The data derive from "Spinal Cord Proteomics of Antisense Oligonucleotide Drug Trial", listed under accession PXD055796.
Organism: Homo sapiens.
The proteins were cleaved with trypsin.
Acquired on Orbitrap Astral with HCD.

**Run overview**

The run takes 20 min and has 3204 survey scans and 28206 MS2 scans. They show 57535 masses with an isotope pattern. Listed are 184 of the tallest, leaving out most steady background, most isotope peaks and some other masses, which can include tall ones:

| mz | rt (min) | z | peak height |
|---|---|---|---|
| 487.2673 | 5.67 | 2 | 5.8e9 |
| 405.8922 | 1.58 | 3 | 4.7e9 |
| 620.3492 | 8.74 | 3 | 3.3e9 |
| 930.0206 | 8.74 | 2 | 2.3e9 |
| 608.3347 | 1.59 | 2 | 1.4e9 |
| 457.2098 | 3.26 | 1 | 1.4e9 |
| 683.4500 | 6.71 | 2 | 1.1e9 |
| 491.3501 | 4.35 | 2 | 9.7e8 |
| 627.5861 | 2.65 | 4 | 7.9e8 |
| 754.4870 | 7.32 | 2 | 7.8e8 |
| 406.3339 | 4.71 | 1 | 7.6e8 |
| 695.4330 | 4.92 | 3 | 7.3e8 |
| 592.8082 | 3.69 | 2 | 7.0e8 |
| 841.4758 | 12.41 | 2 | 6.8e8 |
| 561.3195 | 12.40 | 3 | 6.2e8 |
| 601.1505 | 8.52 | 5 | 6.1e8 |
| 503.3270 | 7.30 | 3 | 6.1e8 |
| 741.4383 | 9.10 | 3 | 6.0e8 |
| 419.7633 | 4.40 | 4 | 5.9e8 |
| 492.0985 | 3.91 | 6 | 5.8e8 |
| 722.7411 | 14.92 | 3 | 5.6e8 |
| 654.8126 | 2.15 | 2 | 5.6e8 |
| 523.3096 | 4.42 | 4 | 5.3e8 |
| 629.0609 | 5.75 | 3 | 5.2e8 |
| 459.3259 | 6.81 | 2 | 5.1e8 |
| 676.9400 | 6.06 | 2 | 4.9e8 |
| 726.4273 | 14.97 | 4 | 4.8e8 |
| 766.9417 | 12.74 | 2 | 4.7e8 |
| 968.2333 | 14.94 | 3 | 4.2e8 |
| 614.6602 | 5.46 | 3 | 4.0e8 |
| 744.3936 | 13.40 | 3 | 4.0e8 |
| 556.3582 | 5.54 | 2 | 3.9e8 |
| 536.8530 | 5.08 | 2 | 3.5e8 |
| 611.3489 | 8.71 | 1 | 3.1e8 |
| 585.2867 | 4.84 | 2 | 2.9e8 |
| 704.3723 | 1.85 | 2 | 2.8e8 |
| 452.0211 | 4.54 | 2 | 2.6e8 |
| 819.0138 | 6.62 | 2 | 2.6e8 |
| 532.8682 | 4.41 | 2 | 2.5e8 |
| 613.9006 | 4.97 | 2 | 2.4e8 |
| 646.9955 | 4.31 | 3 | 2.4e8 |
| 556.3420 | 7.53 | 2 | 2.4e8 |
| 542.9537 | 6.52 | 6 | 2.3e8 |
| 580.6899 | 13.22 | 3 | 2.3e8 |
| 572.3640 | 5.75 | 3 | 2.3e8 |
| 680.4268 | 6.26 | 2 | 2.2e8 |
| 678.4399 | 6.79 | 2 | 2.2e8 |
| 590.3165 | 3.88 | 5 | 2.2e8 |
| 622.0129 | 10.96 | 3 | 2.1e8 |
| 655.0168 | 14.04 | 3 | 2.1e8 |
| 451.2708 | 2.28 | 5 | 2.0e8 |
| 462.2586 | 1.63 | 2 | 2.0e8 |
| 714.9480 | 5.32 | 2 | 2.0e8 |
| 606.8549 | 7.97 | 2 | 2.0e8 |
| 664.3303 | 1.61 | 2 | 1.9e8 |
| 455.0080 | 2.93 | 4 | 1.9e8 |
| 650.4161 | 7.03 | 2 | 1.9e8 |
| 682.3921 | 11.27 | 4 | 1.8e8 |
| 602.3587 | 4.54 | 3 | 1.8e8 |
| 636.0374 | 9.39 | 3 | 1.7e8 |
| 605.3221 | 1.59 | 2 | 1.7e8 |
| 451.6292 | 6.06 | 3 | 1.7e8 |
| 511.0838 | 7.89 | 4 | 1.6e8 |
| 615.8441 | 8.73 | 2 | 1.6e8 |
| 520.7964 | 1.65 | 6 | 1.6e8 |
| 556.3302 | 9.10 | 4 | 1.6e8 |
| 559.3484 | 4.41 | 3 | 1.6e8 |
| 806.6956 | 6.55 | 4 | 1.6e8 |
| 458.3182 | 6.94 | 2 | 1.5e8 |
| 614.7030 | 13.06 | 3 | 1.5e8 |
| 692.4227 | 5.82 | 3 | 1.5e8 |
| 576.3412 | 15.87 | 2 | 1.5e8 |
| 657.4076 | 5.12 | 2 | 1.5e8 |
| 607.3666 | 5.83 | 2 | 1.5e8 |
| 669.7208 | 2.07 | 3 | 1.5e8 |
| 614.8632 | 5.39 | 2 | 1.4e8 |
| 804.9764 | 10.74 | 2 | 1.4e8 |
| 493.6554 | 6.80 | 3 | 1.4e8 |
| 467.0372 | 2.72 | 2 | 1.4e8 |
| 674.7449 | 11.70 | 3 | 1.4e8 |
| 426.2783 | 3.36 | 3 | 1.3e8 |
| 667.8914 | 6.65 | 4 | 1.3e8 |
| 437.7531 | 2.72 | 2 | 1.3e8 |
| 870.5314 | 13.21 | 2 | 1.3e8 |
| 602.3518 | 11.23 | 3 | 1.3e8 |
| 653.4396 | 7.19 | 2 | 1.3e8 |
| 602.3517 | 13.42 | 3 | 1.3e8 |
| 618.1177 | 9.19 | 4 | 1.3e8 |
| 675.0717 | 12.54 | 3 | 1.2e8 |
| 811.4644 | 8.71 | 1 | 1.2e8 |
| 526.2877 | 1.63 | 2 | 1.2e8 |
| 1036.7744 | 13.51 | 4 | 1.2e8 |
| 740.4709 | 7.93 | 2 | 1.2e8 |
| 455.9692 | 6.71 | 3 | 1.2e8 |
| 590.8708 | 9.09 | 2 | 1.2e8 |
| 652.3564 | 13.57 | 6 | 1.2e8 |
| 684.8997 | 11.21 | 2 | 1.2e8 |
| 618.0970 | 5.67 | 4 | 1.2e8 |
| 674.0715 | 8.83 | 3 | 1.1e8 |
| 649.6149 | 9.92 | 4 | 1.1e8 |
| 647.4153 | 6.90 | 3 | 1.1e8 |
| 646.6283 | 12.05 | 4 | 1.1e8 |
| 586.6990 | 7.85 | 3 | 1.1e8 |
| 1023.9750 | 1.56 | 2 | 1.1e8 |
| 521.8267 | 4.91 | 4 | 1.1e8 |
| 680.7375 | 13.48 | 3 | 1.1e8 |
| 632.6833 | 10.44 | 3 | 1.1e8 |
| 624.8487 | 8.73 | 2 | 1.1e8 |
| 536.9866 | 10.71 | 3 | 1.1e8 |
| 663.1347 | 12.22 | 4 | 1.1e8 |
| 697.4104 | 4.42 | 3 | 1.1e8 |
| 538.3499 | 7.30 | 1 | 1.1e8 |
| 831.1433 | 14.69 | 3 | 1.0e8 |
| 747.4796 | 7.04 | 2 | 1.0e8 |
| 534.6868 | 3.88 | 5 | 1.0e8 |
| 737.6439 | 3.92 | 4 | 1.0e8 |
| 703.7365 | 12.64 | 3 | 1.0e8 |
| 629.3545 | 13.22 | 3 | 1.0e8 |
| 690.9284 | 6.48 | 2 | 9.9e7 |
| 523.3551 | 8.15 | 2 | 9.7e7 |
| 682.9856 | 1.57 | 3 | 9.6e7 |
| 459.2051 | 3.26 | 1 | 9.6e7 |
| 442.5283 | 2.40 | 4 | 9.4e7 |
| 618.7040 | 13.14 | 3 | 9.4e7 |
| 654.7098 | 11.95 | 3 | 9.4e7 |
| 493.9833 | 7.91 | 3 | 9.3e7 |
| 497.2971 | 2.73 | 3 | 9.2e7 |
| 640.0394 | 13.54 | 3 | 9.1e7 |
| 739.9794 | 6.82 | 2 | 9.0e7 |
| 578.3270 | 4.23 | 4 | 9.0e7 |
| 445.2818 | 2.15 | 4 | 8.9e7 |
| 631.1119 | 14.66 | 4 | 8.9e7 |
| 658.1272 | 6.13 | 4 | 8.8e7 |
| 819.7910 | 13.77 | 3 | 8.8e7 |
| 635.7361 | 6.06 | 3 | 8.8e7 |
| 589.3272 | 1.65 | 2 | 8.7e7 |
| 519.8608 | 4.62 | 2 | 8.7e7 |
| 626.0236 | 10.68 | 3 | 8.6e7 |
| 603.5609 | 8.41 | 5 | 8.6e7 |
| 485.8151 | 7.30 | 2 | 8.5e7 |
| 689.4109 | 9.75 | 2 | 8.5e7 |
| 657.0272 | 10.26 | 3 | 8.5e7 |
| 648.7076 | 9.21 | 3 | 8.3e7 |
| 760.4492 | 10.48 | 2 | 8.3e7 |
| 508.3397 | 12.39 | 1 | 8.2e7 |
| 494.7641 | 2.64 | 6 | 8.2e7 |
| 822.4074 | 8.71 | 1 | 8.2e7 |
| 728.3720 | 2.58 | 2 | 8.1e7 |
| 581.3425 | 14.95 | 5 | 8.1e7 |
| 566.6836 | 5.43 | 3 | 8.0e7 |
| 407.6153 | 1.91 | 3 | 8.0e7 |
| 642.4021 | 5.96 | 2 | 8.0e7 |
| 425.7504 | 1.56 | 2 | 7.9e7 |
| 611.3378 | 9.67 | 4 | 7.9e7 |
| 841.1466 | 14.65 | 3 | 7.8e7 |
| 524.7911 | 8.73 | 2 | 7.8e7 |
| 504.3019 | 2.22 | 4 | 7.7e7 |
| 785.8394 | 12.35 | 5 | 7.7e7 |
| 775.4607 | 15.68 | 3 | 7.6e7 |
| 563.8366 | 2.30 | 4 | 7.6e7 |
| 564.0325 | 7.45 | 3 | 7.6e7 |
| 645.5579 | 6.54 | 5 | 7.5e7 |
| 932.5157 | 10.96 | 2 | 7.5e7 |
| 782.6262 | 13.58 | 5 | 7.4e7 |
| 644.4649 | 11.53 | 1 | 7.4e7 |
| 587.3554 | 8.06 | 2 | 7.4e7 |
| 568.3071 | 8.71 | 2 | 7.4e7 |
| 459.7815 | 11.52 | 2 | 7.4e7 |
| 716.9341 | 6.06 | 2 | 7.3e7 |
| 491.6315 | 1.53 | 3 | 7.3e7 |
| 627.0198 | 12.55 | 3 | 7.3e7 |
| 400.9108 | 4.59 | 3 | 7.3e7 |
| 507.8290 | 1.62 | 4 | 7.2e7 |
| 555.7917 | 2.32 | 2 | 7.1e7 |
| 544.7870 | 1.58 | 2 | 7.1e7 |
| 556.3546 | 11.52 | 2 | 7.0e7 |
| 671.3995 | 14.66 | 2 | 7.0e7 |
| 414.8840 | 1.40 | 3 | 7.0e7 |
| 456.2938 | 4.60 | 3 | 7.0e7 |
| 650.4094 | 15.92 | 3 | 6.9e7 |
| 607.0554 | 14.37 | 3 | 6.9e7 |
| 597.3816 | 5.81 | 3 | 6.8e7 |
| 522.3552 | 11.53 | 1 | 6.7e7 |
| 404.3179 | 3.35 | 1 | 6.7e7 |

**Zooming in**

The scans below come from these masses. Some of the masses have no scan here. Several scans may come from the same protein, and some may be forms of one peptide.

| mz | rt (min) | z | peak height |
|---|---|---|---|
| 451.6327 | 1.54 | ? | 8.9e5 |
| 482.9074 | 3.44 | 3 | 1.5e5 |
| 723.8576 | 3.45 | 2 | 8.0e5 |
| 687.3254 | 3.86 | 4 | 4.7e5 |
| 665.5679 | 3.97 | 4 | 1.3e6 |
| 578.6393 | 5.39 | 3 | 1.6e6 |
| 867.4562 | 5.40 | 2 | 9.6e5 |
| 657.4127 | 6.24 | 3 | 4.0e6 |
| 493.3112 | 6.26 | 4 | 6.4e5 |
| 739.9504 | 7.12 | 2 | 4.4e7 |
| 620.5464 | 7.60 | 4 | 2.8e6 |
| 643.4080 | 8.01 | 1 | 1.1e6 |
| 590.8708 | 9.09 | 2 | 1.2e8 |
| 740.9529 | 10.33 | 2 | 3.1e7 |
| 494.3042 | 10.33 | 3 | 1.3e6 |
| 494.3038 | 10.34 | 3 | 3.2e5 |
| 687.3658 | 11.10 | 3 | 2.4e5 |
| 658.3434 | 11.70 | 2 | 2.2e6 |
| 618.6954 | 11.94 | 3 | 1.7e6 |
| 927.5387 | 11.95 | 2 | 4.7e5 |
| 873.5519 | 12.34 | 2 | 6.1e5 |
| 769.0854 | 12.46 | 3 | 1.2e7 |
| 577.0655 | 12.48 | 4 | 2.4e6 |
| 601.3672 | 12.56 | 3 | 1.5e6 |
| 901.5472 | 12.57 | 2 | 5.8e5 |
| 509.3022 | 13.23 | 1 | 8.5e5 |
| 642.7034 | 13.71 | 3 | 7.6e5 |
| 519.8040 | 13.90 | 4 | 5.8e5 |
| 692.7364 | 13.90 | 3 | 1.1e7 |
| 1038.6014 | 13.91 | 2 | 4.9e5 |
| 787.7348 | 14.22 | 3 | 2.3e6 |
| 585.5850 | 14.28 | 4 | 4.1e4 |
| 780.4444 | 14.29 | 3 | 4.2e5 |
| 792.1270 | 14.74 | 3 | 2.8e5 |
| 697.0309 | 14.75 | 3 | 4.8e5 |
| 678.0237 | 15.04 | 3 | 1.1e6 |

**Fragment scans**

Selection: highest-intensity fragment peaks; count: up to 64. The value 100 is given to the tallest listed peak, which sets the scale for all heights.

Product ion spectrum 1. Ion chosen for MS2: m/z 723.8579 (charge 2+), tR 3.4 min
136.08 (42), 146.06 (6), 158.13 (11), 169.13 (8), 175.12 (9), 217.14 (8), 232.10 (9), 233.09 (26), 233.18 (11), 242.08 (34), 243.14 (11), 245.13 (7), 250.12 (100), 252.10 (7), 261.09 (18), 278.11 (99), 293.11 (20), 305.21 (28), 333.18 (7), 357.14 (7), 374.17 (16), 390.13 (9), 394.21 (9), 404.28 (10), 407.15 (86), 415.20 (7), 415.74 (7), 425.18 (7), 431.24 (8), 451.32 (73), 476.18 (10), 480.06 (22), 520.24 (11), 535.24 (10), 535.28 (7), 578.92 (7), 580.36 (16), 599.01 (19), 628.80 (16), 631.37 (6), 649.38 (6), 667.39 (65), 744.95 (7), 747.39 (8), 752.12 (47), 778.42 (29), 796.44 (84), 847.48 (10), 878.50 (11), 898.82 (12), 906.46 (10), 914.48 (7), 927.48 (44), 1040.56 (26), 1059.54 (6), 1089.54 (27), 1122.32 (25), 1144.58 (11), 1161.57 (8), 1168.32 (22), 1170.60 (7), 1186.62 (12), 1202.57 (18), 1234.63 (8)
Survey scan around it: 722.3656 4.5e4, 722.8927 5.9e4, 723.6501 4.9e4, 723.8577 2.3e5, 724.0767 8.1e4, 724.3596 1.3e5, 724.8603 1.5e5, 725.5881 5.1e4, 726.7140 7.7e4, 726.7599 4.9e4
ID: NYELMESEK(+304.21) 0.99
Source protein: Erlin-2 (ERLIN2, O94905)
Fragment matches:
mz,ion
451.32,y1
580.36,y2
667.39,y3
796.44,y4
927.48,y5
1040.56,y6
278.11,b2
407.15,b3
520.24,b4
649.38,y3-H2O
778.42,y4-H2O
261.09,b2-NH3
390.13,b3-NH3
250.12,a2
243.14,int EL
245.13,int LM
293.11,int YE
374.17,int ELM
136.08,immonium Y
305.21,whole tag

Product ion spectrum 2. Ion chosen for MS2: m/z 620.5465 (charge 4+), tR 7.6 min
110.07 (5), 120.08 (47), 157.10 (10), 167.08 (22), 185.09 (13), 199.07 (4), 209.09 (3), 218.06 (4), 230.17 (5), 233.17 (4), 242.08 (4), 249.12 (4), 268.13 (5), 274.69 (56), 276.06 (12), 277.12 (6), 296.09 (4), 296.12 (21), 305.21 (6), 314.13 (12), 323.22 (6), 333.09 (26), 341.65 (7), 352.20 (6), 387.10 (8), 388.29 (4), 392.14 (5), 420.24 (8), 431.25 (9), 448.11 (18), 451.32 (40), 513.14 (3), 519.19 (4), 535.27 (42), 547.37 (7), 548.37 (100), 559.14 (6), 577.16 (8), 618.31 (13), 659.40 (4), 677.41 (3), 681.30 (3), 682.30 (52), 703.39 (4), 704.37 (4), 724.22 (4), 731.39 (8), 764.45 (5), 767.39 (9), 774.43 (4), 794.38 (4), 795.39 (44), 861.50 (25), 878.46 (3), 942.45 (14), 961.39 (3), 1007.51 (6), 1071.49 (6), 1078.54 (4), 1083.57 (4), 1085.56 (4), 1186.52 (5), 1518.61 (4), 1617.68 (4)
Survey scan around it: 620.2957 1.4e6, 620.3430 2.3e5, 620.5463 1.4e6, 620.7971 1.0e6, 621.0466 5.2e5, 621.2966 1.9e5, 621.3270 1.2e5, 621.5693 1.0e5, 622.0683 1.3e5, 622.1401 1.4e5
ID: (+304.21)-DDM(+15.99)IFEDC(+57.02)GDVPSEPK(+304.21) as its M+1 isotope 0.99
Source protein: Sodium/potassium-transporting ATPase subunit beta-1 (ATP1B1, P05026)
Fragment matches:
mz,ion
451.32,y1
548.37,y2
274.69,y2^2
677.41,y3
764.45,y4
861.50,y5
431.25,y5^2
420.24,b1
535.27,b2
682.30,b3
795.39,b4
942.45,b5
1071.49,b6
1186.52,b7
1518.61,b10
1617.68,b11
659.40,y3-H2O
618.31,b3-CH4SO
731.39,b4-CH4SO
878.46,b5-CH4SO
767.39,a4
157.10,int PS-CO
167.08,int PS-H2O
185.09,int PS
218.06,int C(+57.02)G
249.12,int FE-CO
276.06,int DC(+57.02)
277.12,int FE
296.12,int PSE-H2O
314.13,int PSE
333.09,int DC(+57.02)G
392.14,int FED
448.11,int DC(+57.02)GD
120.08,immonium F
305.21,whole tag

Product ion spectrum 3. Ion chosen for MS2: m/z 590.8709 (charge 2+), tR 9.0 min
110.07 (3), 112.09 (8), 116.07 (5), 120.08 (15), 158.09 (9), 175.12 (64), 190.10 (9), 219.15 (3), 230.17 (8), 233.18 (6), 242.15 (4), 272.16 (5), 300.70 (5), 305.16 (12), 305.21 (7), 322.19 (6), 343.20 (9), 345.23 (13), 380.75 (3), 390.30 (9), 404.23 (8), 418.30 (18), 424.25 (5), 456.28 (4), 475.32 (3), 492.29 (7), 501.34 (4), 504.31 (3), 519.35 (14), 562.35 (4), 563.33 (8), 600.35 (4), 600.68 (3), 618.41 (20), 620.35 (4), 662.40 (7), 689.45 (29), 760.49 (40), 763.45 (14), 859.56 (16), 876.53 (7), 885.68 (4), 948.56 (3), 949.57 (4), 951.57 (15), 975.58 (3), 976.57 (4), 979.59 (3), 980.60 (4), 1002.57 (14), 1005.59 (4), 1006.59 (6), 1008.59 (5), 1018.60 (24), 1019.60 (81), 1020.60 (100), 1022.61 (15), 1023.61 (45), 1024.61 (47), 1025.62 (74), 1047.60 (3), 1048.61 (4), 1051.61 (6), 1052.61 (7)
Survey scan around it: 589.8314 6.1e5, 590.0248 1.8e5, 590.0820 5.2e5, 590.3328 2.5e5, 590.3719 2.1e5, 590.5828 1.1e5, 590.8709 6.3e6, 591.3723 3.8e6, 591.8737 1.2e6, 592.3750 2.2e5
ID: (+304.21)-LTVAAVFR 0.99
Source protein: Tubulin beta-4A chain (TUBB4A, P04350) (or a close relative)
Fragment matches:
mz,ion
175.12,y1
322.19,y2
492.29,y4
563.33,y5
662.40,y6
763.45,y7
418.30,b1
519.35,b2
618.41,b3
689.45,b4
760.49,b5
859.56,b6
158.09,y1-NH3
305.16,y2-NH3
404.23,y3-NH3
501.34,b2-H2O
390.30,a1
242.15,int VAA
272.16,int TVA
343.20,int TVAA
112.09,immonium R-NH3
120.08,immonium F
305.21,whole tag

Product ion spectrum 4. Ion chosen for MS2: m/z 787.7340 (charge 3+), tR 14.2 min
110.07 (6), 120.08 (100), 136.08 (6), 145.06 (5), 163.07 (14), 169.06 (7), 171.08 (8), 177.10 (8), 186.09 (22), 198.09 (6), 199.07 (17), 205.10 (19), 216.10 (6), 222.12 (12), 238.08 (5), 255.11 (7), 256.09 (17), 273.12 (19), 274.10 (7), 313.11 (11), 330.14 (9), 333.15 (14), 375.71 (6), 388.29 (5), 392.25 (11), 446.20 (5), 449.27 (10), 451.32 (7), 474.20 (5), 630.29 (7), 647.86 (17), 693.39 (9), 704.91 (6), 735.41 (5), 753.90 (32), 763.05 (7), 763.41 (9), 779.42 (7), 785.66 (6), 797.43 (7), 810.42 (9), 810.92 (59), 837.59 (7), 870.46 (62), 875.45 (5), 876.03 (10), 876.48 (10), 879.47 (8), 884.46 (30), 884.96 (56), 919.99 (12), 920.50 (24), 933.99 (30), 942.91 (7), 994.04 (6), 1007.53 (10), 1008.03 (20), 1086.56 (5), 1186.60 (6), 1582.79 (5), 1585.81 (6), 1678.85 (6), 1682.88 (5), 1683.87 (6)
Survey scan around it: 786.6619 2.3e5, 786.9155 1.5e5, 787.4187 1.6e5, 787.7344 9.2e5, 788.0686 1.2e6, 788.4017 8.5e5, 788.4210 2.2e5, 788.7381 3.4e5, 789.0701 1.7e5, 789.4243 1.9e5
ID: (+304.21)-SGPFGQIFRPDNFVFGQSG 0.99
Source protein: Tubulin beta-4A chain (TUBB4A, P04350) (or a close relative)
Fragment matches:
mz,ion
163.07,y2
392.25,b1
449.27,b2
693.39,b4
647.86,b9^2
753.90,b11^2
810.92,b12^2
884.46,b13^2
933.99,b14^2
1007.53,b15^2
145.06,y2-H2O
273.12,y3-H2O
274.10,y3-NH3
330.14,y4-H2O
875.45,b13-H2O^2
177.10,int FG-CO
186.09,int GQ
198.09,int QS-H2O
205.10,int FG
216.10,int QS
333.15,int FGQ
474.20,int PDNF
120.08,immonium F
884.96,b13^2 M+1
1008.03,b15^2 M+1

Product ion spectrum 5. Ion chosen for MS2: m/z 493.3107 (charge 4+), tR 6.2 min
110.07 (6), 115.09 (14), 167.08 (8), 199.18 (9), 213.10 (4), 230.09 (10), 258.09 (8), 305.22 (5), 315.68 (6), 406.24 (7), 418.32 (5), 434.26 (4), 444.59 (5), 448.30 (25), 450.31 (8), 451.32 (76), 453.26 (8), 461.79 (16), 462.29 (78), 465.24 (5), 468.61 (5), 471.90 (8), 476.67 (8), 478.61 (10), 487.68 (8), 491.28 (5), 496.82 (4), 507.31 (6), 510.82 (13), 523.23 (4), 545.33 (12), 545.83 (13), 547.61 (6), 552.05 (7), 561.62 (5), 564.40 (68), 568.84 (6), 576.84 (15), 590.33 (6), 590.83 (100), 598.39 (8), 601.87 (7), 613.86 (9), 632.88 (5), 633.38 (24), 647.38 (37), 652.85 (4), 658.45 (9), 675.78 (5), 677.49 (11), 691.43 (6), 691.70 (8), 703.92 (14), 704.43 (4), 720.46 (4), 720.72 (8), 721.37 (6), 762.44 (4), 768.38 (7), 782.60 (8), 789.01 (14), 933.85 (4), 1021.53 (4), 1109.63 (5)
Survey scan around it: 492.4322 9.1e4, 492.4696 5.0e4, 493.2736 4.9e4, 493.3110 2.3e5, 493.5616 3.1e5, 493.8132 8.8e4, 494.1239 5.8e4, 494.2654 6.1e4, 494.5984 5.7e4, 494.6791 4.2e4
ID: (+304.21)-EGK(+304.21)PC(+57.02)IIIK(+304.21) 0.99
Source protein: Sodium/potassium-transporting ATPase subunit beta-1 (ATP1B1, P05026)
Fragment matches:
mz,ion
451.32,y1
564.40,y2
677.49,y3
434.26,b1
491.28,b2
462.29,b3^2
510.82,b4^2
590.83,b5^2
647.38,b6^2
703.92,b7^2
230.09,int PC(+57.02)-CO
258.09,int PC(+57.02)

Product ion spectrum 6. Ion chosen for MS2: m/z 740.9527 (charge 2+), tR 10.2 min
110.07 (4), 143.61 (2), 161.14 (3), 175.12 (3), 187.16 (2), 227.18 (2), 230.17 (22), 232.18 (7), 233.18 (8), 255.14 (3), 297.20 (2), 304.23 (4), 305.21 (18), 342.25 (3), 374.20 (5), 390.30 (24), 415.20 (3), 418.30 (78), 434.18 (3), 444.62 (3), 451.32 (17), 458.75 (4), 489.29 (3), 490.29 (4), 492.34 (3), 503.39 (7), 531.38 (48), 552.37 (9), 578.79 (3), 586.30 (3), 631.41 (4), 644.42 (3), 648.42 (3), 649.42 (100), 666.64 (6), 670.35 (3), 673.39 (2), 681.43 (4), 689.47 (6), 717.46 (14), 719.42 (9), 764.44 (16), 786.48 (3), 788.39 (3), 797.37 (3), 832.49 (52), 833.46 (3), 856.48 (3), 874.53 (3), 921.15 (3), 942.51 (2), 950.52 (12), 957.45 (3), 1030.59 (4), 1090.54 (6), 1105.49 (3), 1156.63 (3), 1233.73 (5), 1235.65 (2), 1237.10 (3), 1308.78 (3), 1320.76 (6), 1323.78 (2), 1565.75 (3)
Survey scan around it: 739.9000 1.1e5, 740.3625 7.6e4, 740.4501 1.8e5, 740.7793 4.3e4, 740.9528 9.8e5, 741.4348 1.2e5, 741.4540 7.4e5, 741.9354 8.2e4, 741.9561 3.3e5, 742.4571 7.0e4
ID: (+304.21)-LLWDPTK(+304.21) 0.99
Source protein: Flavin reductase (NADPH) (BLVRB, P30043)
Fragment matches:
mz,ion
451.32,y1
552.37,y2
649.42,y3
764.44,y4
950.52,y5
418.30,b1
531.38,b2
717.46,b3
832.49,b4
1030.59,b6
631.41,y3-H2O
390.30,a1
503.39,a2
689.47,a3
305.21,whole tag

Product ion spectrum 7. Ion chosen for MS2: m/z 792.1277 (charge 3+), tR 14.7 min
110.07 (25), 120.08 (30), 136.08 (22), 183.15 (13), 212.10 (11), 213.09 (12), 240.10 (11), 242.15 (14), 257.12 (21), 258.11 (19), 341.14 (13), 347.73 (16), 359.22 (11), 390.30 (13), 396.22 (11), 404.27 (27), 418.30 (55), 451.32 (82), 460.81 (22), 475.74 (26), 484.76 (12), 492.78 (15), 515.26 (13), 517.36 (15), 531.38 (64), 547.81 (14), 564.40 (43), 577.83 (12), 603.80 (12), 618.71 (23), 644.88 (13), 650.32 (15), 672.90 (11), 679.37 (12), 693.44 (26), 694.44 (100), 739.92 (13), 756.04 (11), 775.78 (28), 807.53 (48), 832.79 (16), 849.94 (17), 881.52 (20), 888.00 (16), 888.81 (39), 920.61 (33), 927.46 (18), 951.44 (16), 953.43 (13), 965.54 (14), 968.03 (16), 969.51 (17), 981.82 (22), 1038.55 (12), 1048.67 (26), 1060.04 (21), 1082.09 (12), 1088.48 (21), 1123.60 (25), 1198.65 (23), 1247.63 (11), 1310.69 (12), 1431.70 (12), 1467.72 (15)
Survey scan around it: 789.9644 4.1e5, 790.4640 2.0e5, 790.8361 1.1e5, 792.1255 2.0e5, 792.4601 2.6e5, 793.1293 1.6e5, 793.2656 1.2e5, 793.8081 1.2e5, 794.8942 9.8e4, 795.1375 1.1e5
ID: (+304.21)-LLYLLQQETSSTELK(+304.21) 0.99
Source protein: Armadillo repeat-containing protein 8 (ARMC8, Q8IUR7)
Fragment matches:
mz,ion
451.32,y1
564.40,y2
693.44,y3
881.52,y5
1198.65,y8
418.30,b1
531.38,b2
694.44,b3
807.53,b4
920.61,b5
1048.67,b6
390.30,a1
136.08,immonium Y

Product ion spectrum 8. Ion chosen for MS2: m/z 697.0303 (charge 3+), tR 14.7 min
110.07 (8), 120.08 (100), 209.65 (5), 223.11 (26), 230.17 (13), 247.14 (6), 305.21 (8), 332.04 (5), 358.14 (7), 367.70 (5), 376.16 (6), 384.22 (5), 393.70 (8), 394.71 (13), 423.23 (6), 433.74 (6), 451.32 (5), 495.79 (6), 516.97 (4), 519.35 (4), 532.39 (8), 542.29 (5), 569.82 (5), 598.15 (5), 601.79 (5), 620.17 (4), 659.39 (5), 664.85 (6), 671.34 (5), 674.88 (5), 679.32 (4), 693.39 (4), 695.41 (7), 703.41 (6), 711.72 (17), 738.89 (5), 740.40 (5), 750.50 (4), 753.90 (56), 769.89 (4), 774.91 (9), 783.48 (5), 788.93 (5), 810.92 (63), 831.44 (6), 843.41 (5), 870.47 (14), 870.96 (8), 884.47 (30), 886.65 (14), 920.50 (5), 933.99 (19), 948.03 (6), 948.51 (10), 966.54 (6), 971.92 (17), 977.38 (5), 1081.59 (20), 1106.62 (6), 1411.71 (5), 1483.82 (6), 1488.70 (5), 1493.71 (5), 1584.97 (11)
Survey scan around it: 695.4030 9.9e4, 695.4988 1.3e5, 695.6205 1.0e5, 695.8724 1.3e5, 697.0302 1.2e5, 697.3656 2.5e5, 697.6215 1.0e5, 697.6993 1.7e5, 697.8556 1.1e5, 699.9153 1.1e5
Relative to scan 4, this peptide measures about 272.11 Da lighter. Shared peaks include scan 4's b4, b11^2, b12^2, b13^2 and b14^2.
ID: (+304.21)-SGPFGQIFRPDNFVFG 0.65; other 0.35
Source protein: Tubulin beta-4A chain (TUBB4A, P04350) (or a close relative), if the peptide is right
Fragment matches:
mz,ion
223.11,y2
693.39,b4
753.90,b11^2
810.92,b12^2
884.47,b13^2
933.99,b14^2
247.14,int FV
120.08,immonium F
305.21,whole tag

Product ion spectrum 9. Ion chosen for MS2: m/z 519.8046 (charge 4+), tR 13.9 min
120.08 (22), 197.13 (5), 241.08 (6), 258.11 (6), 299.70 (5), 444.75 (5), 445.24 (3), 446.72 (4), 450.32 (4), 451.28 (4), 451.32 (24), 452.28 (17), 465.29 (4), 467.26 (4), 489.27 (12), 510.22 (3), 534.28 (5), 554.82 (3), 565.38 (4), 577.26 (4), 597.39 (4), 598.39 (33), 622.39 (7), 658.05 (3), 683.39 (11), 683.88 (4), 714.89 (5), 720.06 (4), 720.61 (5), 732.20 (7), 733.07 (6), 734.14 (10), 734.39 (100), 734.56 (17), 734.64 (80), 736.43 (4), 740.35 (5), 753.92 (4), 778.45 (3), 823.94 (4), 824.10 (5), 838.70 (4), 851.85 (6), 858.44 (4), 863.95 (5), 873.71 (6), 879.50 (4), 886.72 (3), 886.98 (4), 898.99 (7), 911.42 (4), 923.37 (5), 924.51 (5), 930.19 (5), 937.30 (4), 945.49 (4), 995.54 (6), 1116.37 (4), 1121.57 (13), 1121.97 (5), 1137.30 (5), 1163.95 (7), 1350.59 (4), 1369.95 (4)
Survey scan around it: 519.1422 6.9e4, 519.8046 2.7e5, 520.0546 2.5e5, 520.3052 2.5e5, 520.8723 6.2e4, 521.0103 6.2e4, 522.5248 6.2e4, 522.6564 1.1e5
ID: (+304.21)-FIGNSTAIQELFK(+304.21) 0.99
Source protein: Tubulin beta-4A chain (TUBB4A, P04350) (or a close relative)
Fragment matches:
mz,ion
451.32,y1
598.39,y2
299.70,y2^2
452.28,b1
565.38,b2
622.39,b3
736.43,b4
924.51,b6
995.54,b7
120.08,immonium F

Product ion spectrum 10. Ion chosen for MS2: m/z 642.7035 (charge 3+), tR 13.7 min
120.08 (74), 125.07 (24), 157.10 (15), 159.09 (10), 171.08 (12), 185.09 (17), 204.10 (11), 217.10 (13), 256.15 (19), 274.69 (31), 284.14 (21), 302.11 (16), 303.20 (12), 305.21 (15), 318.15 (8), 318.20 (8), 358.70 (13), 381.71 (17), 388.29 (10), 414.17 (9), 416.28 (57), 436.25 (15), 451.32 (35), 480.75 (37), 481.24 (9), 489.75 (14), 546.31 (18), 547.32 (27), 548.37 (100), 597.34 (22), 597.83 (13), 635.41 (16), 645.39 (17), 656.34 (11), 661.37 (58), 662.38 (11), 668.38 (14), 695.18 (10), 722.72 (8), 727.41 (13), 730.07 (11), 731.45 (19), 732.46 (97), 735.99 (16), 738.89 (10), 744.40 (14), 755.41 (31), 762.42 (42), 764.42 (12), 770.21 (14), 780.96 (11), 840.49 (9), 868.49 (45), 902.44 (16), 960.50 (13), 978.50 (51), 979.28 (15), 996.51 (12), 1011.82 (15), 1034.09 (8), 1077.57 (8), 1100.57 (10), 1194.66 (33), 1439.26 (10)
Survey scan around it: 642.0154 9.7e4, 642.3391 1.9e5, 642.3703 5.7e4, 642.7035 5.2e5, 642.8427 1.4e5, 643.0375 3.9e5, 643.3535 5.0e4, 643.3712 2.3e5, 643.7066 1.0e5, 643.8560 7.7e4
ID: none found

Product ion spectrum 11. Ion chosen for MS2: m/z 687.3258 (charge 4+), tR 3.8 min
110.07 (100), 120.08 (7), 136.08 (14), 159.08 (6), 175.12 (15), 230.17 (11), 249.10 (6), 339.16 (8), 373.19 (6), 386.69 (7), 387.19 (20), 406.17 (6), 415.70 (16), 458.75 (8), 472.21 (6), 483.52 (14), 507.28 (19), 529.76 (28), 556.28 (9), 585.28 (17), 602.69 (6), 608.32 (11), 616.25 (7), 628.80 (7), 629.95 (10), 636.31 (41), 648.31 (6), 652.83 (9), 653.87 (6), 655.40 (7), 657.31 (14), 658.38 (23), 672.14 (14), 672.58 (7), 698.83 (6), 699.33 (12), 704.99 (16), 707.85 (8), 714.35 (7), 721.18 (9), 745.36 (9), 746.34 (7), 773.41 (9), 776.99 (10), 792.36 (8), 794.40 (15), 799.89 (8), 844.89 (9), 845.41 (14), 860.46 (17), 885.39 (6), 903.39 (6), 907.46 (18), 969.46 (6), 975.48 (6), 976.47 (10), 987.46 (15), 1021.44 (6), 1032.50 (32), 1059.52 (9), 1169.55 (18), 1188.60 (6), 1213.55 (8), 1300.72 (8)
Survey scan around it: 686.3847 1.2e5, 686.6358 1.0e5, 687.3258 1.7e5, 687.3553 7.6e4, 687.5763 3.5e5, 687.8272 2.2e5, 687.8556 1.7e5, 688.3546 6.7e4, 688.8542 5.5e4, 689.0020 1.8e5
ID: (+304.21)-SDEHGIDPTGTYHGDSDLQLER 0.99
Source protein: Tubulin beta-4A chain (TUBB4A, P04350) (or a close relative)
Fragment matches:
mz,ion
175.12,y1
658.38,y5
773.41,y6
975.48,y8
1032.50,y9
1169.55,y10
585.28,y10^2
844.89,y15^2
507.28,b2
636.31,b3
387.19,b4^2
415.70,b5^2
529.76,b7^2
628.80,b9^2
657.31,b10^2
707.85,b11^2
987.46,b16^2
648.31,b10-H2O^2
698.83,b11-H2O^2
1213.55,b20-NH3^2
608.32,a3
110.07,immonium H
136.08,immonium Y

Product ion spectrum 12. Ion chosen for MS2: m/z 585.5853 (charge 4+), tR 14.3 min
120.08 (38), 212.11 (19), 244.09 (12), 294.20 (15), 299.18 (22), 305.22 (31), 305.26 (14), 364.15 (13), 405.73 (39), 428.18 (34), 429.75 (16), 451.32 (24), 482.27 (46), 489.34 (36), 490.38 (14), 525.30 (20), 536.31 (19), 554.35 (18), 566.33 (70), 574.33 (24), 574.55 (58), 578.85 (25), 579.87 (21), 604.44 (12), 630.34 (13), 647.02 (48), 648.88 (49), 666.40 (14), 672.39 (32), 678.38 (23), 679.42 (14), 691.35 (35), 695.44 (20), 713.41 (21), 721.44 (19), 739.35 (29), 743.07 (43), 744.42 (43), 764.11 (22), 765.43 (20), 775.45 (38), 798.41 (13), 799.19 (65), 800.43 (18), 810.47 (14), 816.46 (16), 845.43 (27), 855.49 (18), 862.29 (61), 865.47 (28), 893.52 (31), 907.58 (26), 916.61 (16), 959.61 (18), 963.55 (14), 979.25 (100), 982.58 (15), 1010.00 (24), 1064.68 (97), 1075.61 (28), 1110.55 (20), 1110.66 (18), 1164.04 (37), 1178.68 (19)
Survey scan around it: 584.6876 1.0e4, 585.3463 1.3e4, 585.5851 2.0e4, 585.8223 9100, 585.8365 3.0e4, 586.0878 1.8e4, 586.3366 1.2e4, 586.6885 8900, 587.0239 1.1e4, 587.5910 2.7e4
ID: (+304.21)-FNLDALVTHTLPFDK(+304.21) 0.99
Source protein: All-trans-retinol dehydrogenase [NAD(+)] ADH4 (ADH4, P08319)
Fragment matches:
mz,ion
451.32,y1
713.41,y3
810.47,y4
405.73,y4^2
566.33,b2
679.42,b3
865.47,b5
1178.68,b8
765.43,b11^2
672.39,y9-H2O^2
120.08,immonium F

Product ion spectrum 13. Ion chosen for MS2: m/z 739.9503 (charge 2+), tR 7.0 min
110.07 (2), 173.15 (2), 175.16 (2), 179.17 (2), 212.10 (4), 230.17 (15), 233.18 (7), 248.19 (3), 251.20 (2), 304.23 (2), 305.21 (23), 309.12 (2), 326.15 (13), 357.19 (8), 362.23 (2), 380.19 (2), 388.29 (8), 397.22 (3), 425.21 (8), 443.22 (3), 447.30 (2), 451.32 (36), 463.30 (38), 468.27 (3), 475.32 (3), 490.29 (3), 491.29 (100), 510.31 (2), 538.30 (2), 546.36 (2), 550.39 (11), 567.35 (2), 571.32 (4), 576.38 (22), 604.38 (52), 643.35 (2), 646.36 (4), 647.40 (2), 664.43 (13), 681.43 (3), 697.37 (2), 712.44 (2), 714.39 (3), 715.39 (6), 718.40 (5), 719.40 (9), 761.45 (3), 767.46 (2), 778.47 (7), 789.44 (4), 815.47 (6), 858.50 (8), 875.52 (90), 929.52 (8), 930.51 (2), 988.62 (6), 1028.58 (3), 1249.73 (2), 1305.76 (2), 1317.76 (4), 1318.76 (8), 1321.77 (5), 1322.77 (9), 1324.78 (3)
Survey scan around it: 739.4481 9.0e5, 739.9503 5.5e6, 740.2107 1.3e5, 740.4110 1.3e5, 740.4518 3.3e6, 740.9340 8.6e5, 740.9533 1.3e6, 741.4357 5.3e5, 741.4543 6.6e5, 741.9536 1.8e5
ID: (+304.21)-WIPNNVK(+304.21) 0.50; (+304.21)-WLPNNVK(+304.21) 0.50
Source protein: Tubulin beta-4A chain (TUBB4A, P04350) (or a close relative)
Fragment matches, assuming the first:
mz,ion
451.32,y1
550.39,y2
664.43,y3
778.47,y4
875.52,y5
988.62,y6
491.29,b1
604.38,b2
815.47,b4
929.52,b5
1028.58,b6
647.40,y3-NH3
761.45,y4-NH3
858.50,y5-NH3
463.30,a1
576.38,a2
212.10,int PN
326.15,int PNN
425.21,int PNNV
305.21,whole tag

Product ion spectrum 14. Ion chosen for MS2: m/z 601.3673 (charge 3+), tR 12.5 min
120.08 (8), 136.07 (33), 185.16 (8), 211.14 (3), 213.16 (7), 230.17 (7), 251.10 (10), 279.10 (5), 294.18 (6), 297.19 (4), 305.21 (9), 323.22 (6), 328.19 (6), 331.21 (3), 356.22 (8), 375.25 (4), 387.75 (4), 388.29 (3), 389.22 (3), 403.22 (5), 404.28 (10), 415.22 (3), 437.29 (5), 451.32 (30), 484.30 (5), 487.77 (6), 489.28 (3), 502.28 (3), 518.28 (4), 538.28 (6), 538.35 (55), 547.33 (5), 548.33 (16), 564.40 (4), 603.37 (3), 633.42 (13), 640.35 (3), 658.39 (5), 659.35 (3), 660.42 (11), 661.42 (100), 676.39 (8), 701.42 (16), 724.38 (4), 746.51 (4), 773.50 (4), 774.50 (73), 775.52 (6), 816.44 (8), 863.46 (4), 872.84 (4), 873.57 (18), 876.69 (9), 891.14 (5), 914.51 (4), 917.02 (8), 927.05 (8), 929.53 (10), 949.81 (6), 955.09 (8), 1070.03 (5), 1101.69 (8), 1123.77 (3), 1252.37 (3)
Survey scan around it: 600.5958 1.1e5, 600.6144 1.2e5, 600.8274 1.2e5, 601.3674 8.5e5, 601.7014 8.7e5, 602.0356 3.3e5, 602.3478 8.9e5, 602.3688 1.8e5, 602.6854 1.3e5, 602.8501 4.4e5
ID: (+304.21)-VSGLLVLDYSK(+304.21) 0.99
Source protein: Carbamoyl-phosphate synthase [ammonia], mitochondrial (CPS1, P31327)
Fragment matches:
mz,ion
451.32,y1
538.35,y2
701.42,y3
816.44,y4
929.53,y5
404.28,b1
548.33,b3
661.42,b4
774.50,b5
873.57,b6
1101.69,b8
633.42,a4
746.51,a5
185.16,int LV-CO
213.16,int LV
251.10,int YS
328.19,int VLD
136.07,immonium Y
305.21,whole tag

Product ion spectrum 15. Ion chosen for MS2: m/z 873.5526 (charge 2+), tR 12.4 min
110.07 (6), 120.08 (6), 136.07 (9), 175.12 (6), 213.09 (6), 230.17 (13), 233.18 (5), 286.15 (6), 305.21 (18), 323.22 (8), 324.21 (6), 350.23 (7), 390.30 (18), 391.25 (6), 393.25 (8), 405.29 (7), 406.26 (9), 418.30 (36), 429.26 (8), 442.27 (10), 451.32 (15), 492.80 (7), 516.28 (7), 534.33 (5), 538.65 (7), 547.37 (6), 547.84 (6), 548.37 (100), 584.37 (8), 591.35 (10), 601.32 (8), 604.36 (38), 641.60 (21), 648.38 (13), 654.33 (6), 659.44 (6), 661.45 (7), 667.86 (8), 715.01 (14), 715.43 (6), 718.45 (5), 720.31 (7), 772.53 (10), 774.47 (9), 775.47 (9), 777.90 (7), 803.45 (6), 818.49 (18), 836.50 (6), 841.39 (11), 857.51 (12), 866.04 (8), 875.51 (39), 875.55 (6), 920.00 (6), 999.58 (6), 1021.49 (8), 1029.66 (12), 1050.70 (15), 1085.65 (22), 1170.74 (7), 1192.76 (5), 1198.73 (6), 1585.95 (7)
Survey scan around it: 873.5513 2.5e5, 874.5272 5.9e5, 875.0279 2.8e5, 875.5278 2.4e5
ID: (+304.21)-LADLTGPIIPK(+304.21) 0.99
Source protein: Tropomodulin-1 (TMOD1, P28289)
Fragment matches:
mz,ion
451.32,y1
548.37,y2
661.45,y3
1029.66,y7
418.30,b1
604.36,b3
818.49,b5
875.51,b6
1085.65,b8
1198.73,b9
857.51,b6-H2O
390.30,a1
1170.74,a9
305.21,whole tag

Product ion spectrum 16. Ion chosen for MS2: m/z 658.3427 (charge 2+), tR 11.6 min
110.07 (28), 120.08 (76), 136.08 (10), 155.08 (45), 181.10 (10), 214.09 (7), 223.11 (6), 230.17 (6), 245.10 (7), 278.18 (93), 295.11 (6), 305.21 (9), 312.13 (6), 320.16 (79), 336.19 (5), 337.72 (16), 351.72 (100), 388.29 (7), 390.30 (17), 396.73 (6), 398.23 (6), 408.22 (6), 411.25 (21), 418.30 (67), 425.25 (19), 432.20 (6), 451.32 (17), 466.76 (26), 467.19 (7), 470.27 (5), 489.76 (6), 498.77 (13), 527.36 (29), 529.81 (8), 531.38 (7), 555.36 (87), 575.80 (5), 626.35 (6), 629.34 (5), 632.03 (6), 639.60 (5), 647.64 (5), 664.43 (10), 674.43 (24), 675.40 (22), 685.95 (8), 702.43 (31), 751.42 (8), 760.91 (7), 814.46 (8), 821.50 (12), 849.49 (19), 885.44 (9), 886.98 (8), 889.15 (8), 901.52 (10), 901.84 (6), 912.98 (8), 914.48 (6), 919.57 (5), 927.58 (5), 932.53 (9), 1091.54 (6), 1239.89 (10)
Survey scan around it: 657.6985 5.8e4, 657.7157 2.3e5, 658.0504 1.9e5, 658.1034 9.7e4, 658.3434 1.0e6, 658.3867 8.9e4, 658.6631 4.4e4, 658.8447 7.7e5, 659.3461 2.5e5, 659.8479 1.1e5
ID: (+304.21)-LHFFM(+15.99)PGF 0.99
Source protein: Tubulin beta-4A chain (TUBB4A, P04350) (or a close relative)
Fragment matches:
mz,ion
223.11,y2
320.16,y3
467.19,y4
418.30,b1
555.36,b2
702.43,b3
849.49,b4
425.25,b4^2
498.77,b5^2
575.80,b7^2
932.53,b5-CH4SO
489.76,b5-H2O^2
390.30,a1
527.36,a2
674.43,a3
821.50,a4
626.35,precursor-CH4SO^2
155.08,int PG
245.10,int M(+15.99)P
432.20,int HFF
110.07,immonium H
120.08,immonium F
305.21,whole tag

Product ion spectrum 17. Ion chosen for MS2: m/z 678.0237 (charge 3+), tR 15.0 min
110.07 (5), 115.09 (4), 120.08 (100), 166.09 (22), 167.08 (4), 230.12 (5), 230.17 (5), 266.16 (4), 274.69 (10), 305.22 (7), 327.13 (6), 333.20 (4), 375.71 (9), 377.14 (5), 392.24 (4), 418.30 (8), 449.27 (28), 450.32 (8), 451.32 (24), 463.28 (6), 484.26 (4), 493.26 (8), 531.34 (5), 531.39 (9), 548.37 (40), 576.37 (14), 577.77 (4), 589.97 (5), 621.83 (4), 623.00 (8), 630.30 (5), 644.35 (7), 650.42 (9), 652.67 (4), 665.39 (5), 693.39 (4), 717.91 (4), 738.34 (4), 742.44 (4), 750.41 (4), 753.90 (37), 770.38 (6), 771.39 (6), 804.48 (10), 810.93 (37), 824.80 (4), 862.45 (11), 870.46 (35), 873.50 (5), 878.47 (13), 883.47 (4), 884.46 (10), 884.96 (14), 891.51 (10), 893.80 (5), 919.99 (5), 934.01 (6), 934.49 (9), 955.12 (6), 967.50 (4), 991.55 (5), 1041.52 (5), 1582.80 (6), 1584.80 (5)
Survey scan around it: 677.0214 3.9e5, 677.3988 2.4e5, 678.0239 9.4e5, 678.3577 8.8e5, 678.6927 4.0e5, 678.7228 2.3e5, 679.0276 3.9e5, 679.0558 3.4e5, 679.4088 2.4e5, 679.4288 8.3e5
Against scan 4, this peptide measures about 329.13 Da lighter. Recurring here: scan 4's b1, b2, b4, b11^2, b12^2 and b13^2.
ID: (+304.21)-SGPFGQIFRPDNFVF 0.99
Source protein: Tubulin beta-4A chain (TUBB4A, P04350) (or a close relative)
Fragment matches:
mz,ion
166.09,y1
738.34,y6
1041.52,y8
392.24,b1
449.27,b2
693.39,b4
750.41,b5
878.47,b6
991.55,b7
753.90,b11^2
810.93,b12^2
884.46,b13^2
665.39,a4
327.13,int PDN
377.14,int DNF
120.08,immonium F
884.96,b13^2 M+1

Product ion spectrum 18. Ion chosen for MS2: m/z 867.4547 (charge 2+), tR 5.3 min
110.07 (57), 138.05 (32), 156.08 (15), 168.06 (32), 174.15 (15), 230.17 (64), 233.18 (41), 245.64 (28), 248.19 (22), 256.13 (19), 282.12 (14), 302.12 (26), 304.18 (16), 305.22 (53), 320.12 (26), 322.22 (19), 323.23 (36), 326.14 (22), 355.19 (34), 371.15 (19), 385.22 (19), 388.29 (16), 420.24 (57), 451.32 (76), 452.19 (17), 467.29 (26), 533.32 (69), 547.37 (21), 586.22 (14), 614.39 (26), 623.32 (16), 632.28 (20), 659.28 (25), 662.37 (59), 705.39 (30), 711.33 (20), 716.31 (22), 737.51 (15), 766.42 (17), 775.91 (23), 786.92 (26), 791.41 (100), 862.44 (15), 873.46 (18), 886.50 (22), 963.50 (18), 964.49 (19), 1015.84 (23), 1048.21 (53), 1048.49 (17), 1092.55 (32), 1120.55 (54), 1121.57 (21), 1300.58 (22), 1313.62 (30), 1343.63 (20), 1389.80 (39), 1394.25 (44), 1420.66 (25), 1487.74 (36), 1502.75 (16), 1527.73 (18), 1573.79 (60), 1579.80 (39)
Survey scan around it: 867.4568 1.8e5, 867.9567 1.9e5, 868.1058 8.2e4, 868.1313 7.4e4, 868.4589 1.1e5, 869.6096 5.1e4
ID: (+304.21)-DLEEAEEYK(+304.21) 0.99
Source protein: Tubulin-specific chaperone A (TBCA, O75347)
Fragment matches:
mz,ion
451.32,y1
614.39,y2
420.24,b1
533.32,b2
662.37,b3
791.41,b4
862.44,b5
305.22,whole tag

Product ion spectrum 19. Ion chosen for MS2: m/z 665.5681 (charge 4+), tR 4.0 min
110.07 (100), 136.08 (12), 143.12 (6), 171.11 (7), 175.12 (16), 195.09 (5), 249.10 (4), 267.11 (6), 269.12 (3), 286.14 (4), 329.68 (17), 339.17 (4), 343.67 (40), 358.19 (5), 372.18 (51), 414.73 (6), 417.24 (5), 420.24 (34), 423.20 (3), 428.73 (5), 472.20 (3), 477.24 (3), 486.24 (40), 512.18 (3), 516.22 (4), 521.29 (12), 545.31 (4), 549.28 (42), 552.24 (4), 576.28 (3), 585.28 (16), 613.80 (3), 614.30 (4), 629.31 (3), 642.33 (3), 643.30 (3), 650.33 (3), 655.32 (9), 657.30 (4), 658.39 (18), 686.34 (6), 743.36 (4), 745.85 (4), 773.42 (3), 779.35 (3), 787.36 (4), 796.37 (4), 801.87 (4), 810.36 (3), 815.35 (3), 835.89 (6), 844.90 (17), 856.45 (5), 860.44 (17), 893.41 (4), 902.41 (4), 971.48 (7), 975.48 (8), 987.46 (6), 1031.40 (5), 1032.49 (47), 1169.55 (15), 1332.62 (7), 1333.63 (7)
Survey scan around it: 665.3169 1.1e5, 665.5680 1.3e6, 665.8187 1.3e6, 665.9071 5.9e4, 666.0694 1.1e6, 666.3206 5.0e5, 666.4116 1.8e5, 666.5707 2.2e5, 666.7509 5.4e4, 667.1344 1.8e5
Compared with scan 11, the neutral mass is about 87.03 Da lighter. The peaks in common include that scan's y1, y5, y6, y8, y9, y10^2 and y15^2. Shifted by that mass, divided by the ion's charge: scan 11's b2 to 420.24 (b1 here), b3 to 549.28 (b2 here), b4^2 to 343.67 (b3^2 here), b5^2 to 372.18 (b4^2 here), b7^2 to 486.24 (b6^2 here).
ID: (+304.21)-DEHGIDPTGTYHGDSDLQLER 0.99
Source protein: Tubulin beta-4A chain (TUBB4A, P04350) (or a close relative)
Fragment matches:
mz,ion
175.12,y1
417.24,y3
545.31,y4
658.39,y5
773.42,y6
860.44,y7
975.48,y8
1032.49,y9
585.28,y10^2
1332.62,y11
796.37,y14^2
844.90,y15^2
902.41,y16^2
987.46,y18^2
420.24,b1
549.28,b2
686.34,b3
343.67,b3^2
743.36,b4
372.18,b4^2
856.45,b5
428.73,b5^2
971.48,b6
486.24,b6^2
613.80,b9^2
745.85,b11^2
787.36,y14-H2O^2
835.89,y15-H2O^2
893.41,y16-H2O^2
477.24,b6-H2O^2
576.28,b8-H2O^2
655.32,b10-H2O^2
521.29,a2
143.12,int GI-CO
171.11,int GI
195.09,int HG
249.10,int EH-H2O
267.11,int EH
286.14,int GID
423.20,int HGID
657.30,int PTGTYH
110.07,immonium H
136.08,immonium Y
614.30,b9^2 M+1
1333.63,y11 M+1

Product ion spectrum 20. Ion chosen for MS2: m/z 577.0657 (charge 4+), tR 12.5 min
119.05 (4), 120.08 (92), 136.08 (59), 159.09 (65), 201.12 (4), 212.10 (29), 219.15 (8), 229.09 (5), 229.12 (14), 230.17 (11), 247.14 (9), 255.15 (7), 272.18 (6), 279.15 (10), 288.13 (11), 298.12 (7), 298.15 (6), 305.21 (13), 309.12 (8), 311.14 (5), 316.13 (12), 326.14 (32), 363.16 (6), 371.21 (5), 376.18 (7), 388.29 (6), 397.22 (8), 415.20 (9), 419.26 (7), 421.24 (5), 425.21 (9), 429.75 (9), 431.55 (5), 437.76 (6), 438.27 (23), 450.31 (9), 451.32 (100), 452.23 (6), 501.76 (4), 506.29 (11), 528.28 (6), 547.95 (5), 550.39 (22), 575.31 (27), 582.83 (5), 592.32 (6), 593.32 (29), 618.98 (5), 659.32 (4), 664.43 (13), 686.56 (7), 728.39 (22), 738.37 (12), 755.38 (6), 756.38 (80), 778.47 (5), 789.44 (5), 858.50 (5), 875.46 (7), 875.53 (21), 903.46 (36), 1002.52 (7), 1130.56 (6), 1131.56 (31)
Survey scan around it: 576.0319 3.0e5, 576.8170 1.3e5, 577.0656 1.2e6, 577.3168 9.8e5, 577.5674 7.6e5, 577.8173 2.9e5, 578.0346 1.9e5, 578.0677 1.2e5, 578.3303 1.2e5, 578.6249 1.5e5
ID: (+304.21)-NSSYFVEWIPNNVK(+304.21) 0.99
Source protein: Tubulin beta-4A chain (TUBB4A, P04350) (or a close relative)
Fragment matches:
mz,ion
451.32,y1
550.39,y2
664.43,y3
778.47,y4
875.53,y5
438.27,y5^2
419.26,b1
506.29,b2
593.32,b3
756.38,b4
903.46,b5
1002.52,b6
1131.56,b7
858.50,y5-NH3
429.75,y5-NH3^2
575.31,b3-H2O
738.37,b4-H2O
728.39,a4
875.46,a5
201.12,int VE-CO
212.10,int PN
219.15,int FV-CO
229.09,int NN
229.12,int VE
247.14,int FV
288.13,int EW-CO
298.12,int EW-H2O
311.14,int YF
316.13,int EW
326.14,int PNN
376.18,int FVE
415.20,int VEW
425.21,int PNNV
528.28,int VEWI
120.08,immonium F
136.08,immonium Y
159.09,immonium W
305.21,whole tag

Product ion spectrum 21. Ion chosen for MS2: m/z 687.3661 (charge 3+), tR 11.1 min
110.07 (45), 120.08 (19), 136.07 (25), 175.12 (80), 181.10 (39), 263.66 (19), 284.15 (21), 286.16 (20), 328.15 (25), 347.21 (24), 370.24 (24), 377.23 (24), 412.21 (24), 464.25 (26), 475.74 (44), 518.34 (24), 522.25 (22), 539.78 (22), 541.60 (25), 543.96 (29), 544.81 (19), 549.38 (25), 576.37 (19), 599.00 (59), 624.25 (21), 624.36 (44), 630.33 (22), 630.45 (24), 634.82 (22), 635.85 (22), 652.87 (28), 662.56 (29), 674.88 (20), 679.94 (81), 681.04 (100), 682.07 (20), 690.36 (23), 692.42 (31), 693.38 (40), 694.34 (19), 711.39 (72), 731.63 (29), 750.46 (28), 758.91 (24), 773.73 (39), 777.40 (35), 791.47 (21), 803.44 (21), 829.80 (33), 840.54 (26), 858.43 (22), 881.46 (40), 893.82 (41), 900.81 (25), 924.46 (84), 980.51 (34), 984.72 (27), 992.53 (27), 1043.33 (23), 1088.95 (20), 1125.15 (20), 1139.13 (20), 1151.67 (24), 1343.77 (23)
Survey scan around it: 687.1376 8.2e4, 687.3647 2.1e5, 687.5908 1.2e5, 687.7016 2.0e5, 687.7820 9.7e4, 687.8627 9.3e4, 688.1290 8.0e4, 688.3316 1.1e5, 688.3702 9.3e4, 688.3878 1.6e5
ID: (+304.21)-TFASPTQVFFNGANVR 0.90
Source protein: ATP synthase F(1) complex subunit delta, mitochondrial (ATP5F1D, P30049)
Fragment matches:
mz,ion
175.12,y1
630.33,y6
777.40,y7
924.46,y8
624.36,b3
711.39,b4
693.38,b4-H2O
120.08,immonium F

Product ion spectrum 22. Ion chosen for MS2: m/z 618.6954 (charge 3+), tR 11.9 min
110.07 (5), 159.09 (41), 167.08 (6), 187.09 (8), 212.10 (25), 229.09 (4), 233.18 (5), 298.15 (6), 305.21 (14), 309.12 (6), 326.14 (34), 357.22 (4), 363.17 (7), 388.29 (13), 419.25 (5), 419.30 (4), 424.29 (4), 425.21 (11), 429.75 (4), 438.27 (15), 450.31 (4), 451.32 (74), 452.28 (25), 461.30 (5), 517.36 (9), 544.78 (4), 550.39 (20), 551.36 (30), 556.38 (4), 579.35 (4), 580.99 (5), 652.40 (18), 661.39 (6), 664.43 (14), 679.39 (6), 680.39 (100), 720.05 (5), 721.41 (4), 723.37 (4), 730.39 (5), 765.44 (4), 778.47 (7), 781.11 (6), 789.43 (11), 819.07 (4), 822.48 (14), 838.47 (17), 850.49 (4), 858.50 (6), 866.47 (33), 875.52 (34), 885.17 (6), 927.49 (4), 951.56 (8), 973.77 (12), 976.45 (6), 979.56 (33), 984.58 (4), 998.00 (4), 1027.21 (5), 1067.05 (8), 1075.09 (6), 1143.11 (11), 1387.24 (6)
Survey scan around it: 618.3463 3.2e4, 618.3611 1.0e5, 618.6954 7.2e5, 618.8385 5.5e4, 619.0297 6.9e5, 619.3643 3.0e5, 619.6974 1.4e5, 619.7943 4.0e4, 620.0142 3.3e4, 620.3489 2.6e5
Relative to scan 20, the neutral mass is about 451.17 Da lighter. Shared peaks include scan 20's y1, y2, y3, y4, y5 and y5^2. Moved by the same mass: scan 20's b5 to 452.28 (b1 here), b6 to 551.36 (b2 here), b7 to 680.39 (b3 here).
ID: (+304.21)-FVEWIPNNVK(+304.21) 0.99
Source protein: Tubulin beta-4A chain (TUBB4A, P04350) (or a close relative)
Fragment matches:
mz,ion
451.32,y1
550.39,y2
664.43,y3
778.47,y4
875.52,y5
438.27,y5^2
452.28,b1
551.36,b2
680.39,b3
866.47,b4
979.56,b5
858.50,y5-NH3
429.75,y5-NH3^2
424.29,a1
652.40,a3
838.47,a4
951.56,a5
212.10,int PN
229.09,int NN
326.14,int PNN
159.09,immonium W
305.21,whole tag

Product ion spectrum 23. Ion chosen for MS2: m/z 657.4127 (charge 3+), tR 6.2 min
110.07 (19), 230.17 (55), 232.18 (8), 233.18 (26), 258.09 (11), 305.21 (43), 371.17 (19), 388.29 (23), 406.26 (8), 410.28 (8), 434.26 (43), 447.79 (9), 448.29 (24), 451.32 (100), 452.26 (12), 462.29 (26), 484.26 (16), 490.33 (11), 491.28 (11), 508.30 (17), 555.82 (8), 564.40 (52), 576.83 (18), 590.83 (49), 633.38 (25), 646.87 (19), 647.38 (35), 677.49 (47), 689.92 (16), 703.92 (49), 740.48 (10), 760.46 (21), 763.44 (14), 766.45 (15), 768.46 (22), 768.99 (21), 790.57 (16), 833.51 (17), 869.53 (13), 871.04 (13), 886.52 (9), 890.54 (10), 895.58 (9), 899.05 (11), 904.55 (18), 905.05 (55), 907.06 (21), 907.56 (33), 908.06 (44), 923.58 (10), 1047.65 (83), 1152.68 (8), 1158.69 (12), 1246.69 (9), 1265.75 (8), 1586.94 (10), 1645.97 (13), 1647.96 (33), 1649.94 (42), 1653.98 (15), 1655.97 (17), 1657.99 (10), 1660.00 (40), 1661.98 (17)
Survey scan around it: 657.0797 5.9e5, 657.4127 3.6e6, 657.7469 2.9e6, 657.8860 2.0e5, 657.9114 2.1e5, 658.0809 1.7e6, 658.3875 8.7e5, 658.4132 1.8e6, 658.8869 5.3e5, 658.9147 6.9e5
The same neutral mass as scan 5, at another charge and at about the same time. Shared peaks include scan 5's b2, b3^2, b5^2, b6^2, b7^2, y1, y2 and y3.
ID: (+304.21)-EGK(+304.21)PC(+57.02)IIIK(+304.21) 0.99
Source protein: Sodium/potassium-transporting ATPase subunit beta-1 (ATP1B1, P05026)
Fragment matches:
mz,ion
451.32,y1
564.40,y2
677.49,y3
790.57,y4
1047.65,y6
740.48,y7^2
768.99,y8^2
434.26,b1
491.28,b2
923.58,b3
462.29,b3^2
590.83,b5^2
647.38,b6^2
703.92,b7^2
760.46,b8^2
406.26,a1
895.58,a3
371.17,int PC(+57.02)I
484.26,int PC(+57.02)II
305.21,whole tag

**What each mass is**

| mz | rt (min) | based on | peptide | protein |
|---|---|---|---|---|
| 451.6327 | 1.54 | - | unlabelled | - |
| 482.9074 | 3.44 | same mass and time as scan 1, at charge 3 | NYELMESEK(+304.21) | ERLIN2 |
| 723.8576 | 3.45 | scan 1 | NYELMESEK(+304.21) | ERLIN2 |
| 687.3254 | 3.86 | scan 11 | (+304.21)-SDEHGIDPTGTYHGDSDLQLER | TUBB4A (or a close relative) |
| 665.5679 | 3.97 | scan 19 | (+304.21)-DEHGIDPTGTYHGDSDLQLER | TUBB4A (or a close relative) |
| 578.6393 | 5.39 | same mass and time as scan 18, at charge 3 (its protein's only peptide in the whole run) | (+304.21)-DLEEAEEYK(+304.21) | TBCA (rests on one peptide) |
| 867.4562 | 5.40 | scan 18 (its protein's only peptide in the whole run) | (+304.21)-DLEEAEEYK(+304.21) | TBCA (rests on one peptide) |
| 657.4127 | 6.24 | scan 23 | (+304.21)-EGK(+304.21)PC(+57.02)IIIK(+304.21) | ATP1B1 |
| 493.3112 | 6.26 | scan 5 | (+304.21)-EGK(+304.21)PC(+57.02)IIIK(+304.21) | ATP1B1 |
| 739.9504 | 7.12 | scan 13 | (+304.21)-WIPNNVK(+304.21) (I or L uncertain) | TUBB4A (or a close relative) |
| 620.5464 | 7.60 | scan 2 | (+304.21)-DDM(+15.99)IFEDC(+57.02)GDVPSEPK(+304.21) as its M+1 isotope | ATP1B1 |
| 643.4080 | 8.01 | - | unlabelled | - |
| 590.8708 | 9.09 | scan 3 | (+304.21)-LTVAAVFR | TUBB4A (or a close relative) |
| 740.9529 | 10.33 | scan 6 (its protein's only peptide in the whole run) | (+304.21)-LLWDPTK(+304.21) | BLVRB (rests on one peptide) |
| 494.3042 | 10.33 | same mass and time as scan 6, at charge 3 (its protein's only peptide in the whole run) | (+304.21)-LLWDPTK(+304.21) | BLVRB (rests on one peptide) |
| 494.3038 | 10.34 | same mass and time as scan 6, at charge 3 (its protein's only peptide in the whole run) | (+304.21)-LLWDPTK(+304.21) | BLVRB (rests on one peptide) |
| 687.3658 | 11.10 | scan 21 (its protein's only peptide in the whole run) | (+304.21)-TFASPTQVFFNGANVR | ATP5F1D (rests on one peptide) |
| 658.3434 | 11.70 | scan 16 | (+304.21)-LHFFM(+15.99)PGF | TUBB4A (or a close relative) |
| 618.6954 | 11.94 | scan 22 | (+304.21)-FVEWIPNNVK(+304.21) | TUBB4A (or a close relative) |
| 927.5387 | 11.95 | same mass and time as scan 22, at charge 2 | (+304.21)-FVEWIPNNVK(+304.21) | TUBB4A (or a close relative) |
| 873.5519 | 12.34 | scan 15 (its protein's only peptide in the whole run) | (+304.21)-LADLTGPIIPK(+304.21) | TMOD1 (rests on one peptide) |
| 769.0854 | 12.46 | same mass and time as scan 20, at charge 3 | (+304.21)-NSSYFVEWIPNNVK(+304.21) | TUBB4A (or a close relative) |
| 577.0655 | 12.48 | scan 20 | (+304.21)-NSSYFVEWIPNNVK(+304.21) | TUBB4A (or a close relative) |
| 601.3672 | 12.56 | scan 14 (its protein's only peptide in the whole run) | (+304.21)-VSGLLVLDYSK(+304.21) | CPS1 (rests on one peptide) |
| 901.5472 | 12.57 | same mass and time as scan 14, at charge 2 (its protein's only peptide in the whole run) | (+304.21)-VSGLLVLDYSK(+304.21) | CPS1 (rests on one peptide) |
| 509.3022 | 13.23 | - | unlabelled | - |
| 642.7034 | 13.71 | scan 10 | unlabelled | - |
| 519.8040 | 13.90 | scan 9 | (+304.21)-FIGNSTAIQELFK(+304.21) | TUBB4A (or a close relative) |
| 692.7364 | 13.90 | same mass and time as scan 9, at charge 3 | (+304.21)-FIGNSTAIQELFK(+304.21) | TUBB4A (or a close relative) |
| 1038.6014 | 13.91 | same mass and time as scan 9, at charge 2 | (+304.21)-FIGNSTAIQELFK(+304.21) | TUBB4A (or a close relative) |
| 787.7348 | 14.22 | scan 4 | (+304.21)-SGPFGQIFRPDNFVFGQSG | TUBB4A (or a close relative) |
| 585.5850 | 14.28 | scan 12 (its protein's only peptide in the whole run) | (+304.21)-FNLDALVTHTLPFDK(+304.21) | ADH4 (rests on one peptide) |
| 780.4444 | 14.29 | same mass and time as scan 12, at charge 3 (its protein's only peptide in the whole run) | (+304.21)-FNLDALVTHTLPFDK(+304.21) | ADH4 (rests on one peptide) |
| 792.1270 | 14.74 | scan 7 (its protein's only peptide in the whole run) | (+304.21)-LLYLLQQETSSTELK(+304.21) | ARMC8 (rests on one peptide) |
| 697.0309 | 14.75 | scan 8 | (+304.21)-SGPFGQIFRPDNFVFG (uncertain) | TUBB4A (or a close relative), if the peptide is right |
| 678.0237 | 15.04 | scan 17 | (+304.21)-SGPFGQIFRPDNFVF | TUBB4A (or a close relative) |

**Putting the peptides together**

- Scans 2, 5 and 23: 2 peptides of Sodium/potassium-transporting ATPase subunit beta-1 (ATP1B1, P05026). These scans cover residues 119-134 and 171-179 of its 303 residues.
- Scans 3, 4, 9, 11, 13, 16, 17, 19, 20 and 22: 10 peptides of Tubulin beta-4A chain (TUBB4A, P04350). These scans cover residues 25-46, 78-96, 263-270, 311-318, 337-350 and 367-379 of its 444 residues. Each could also come from a close relative. Scan 8 may belong here too.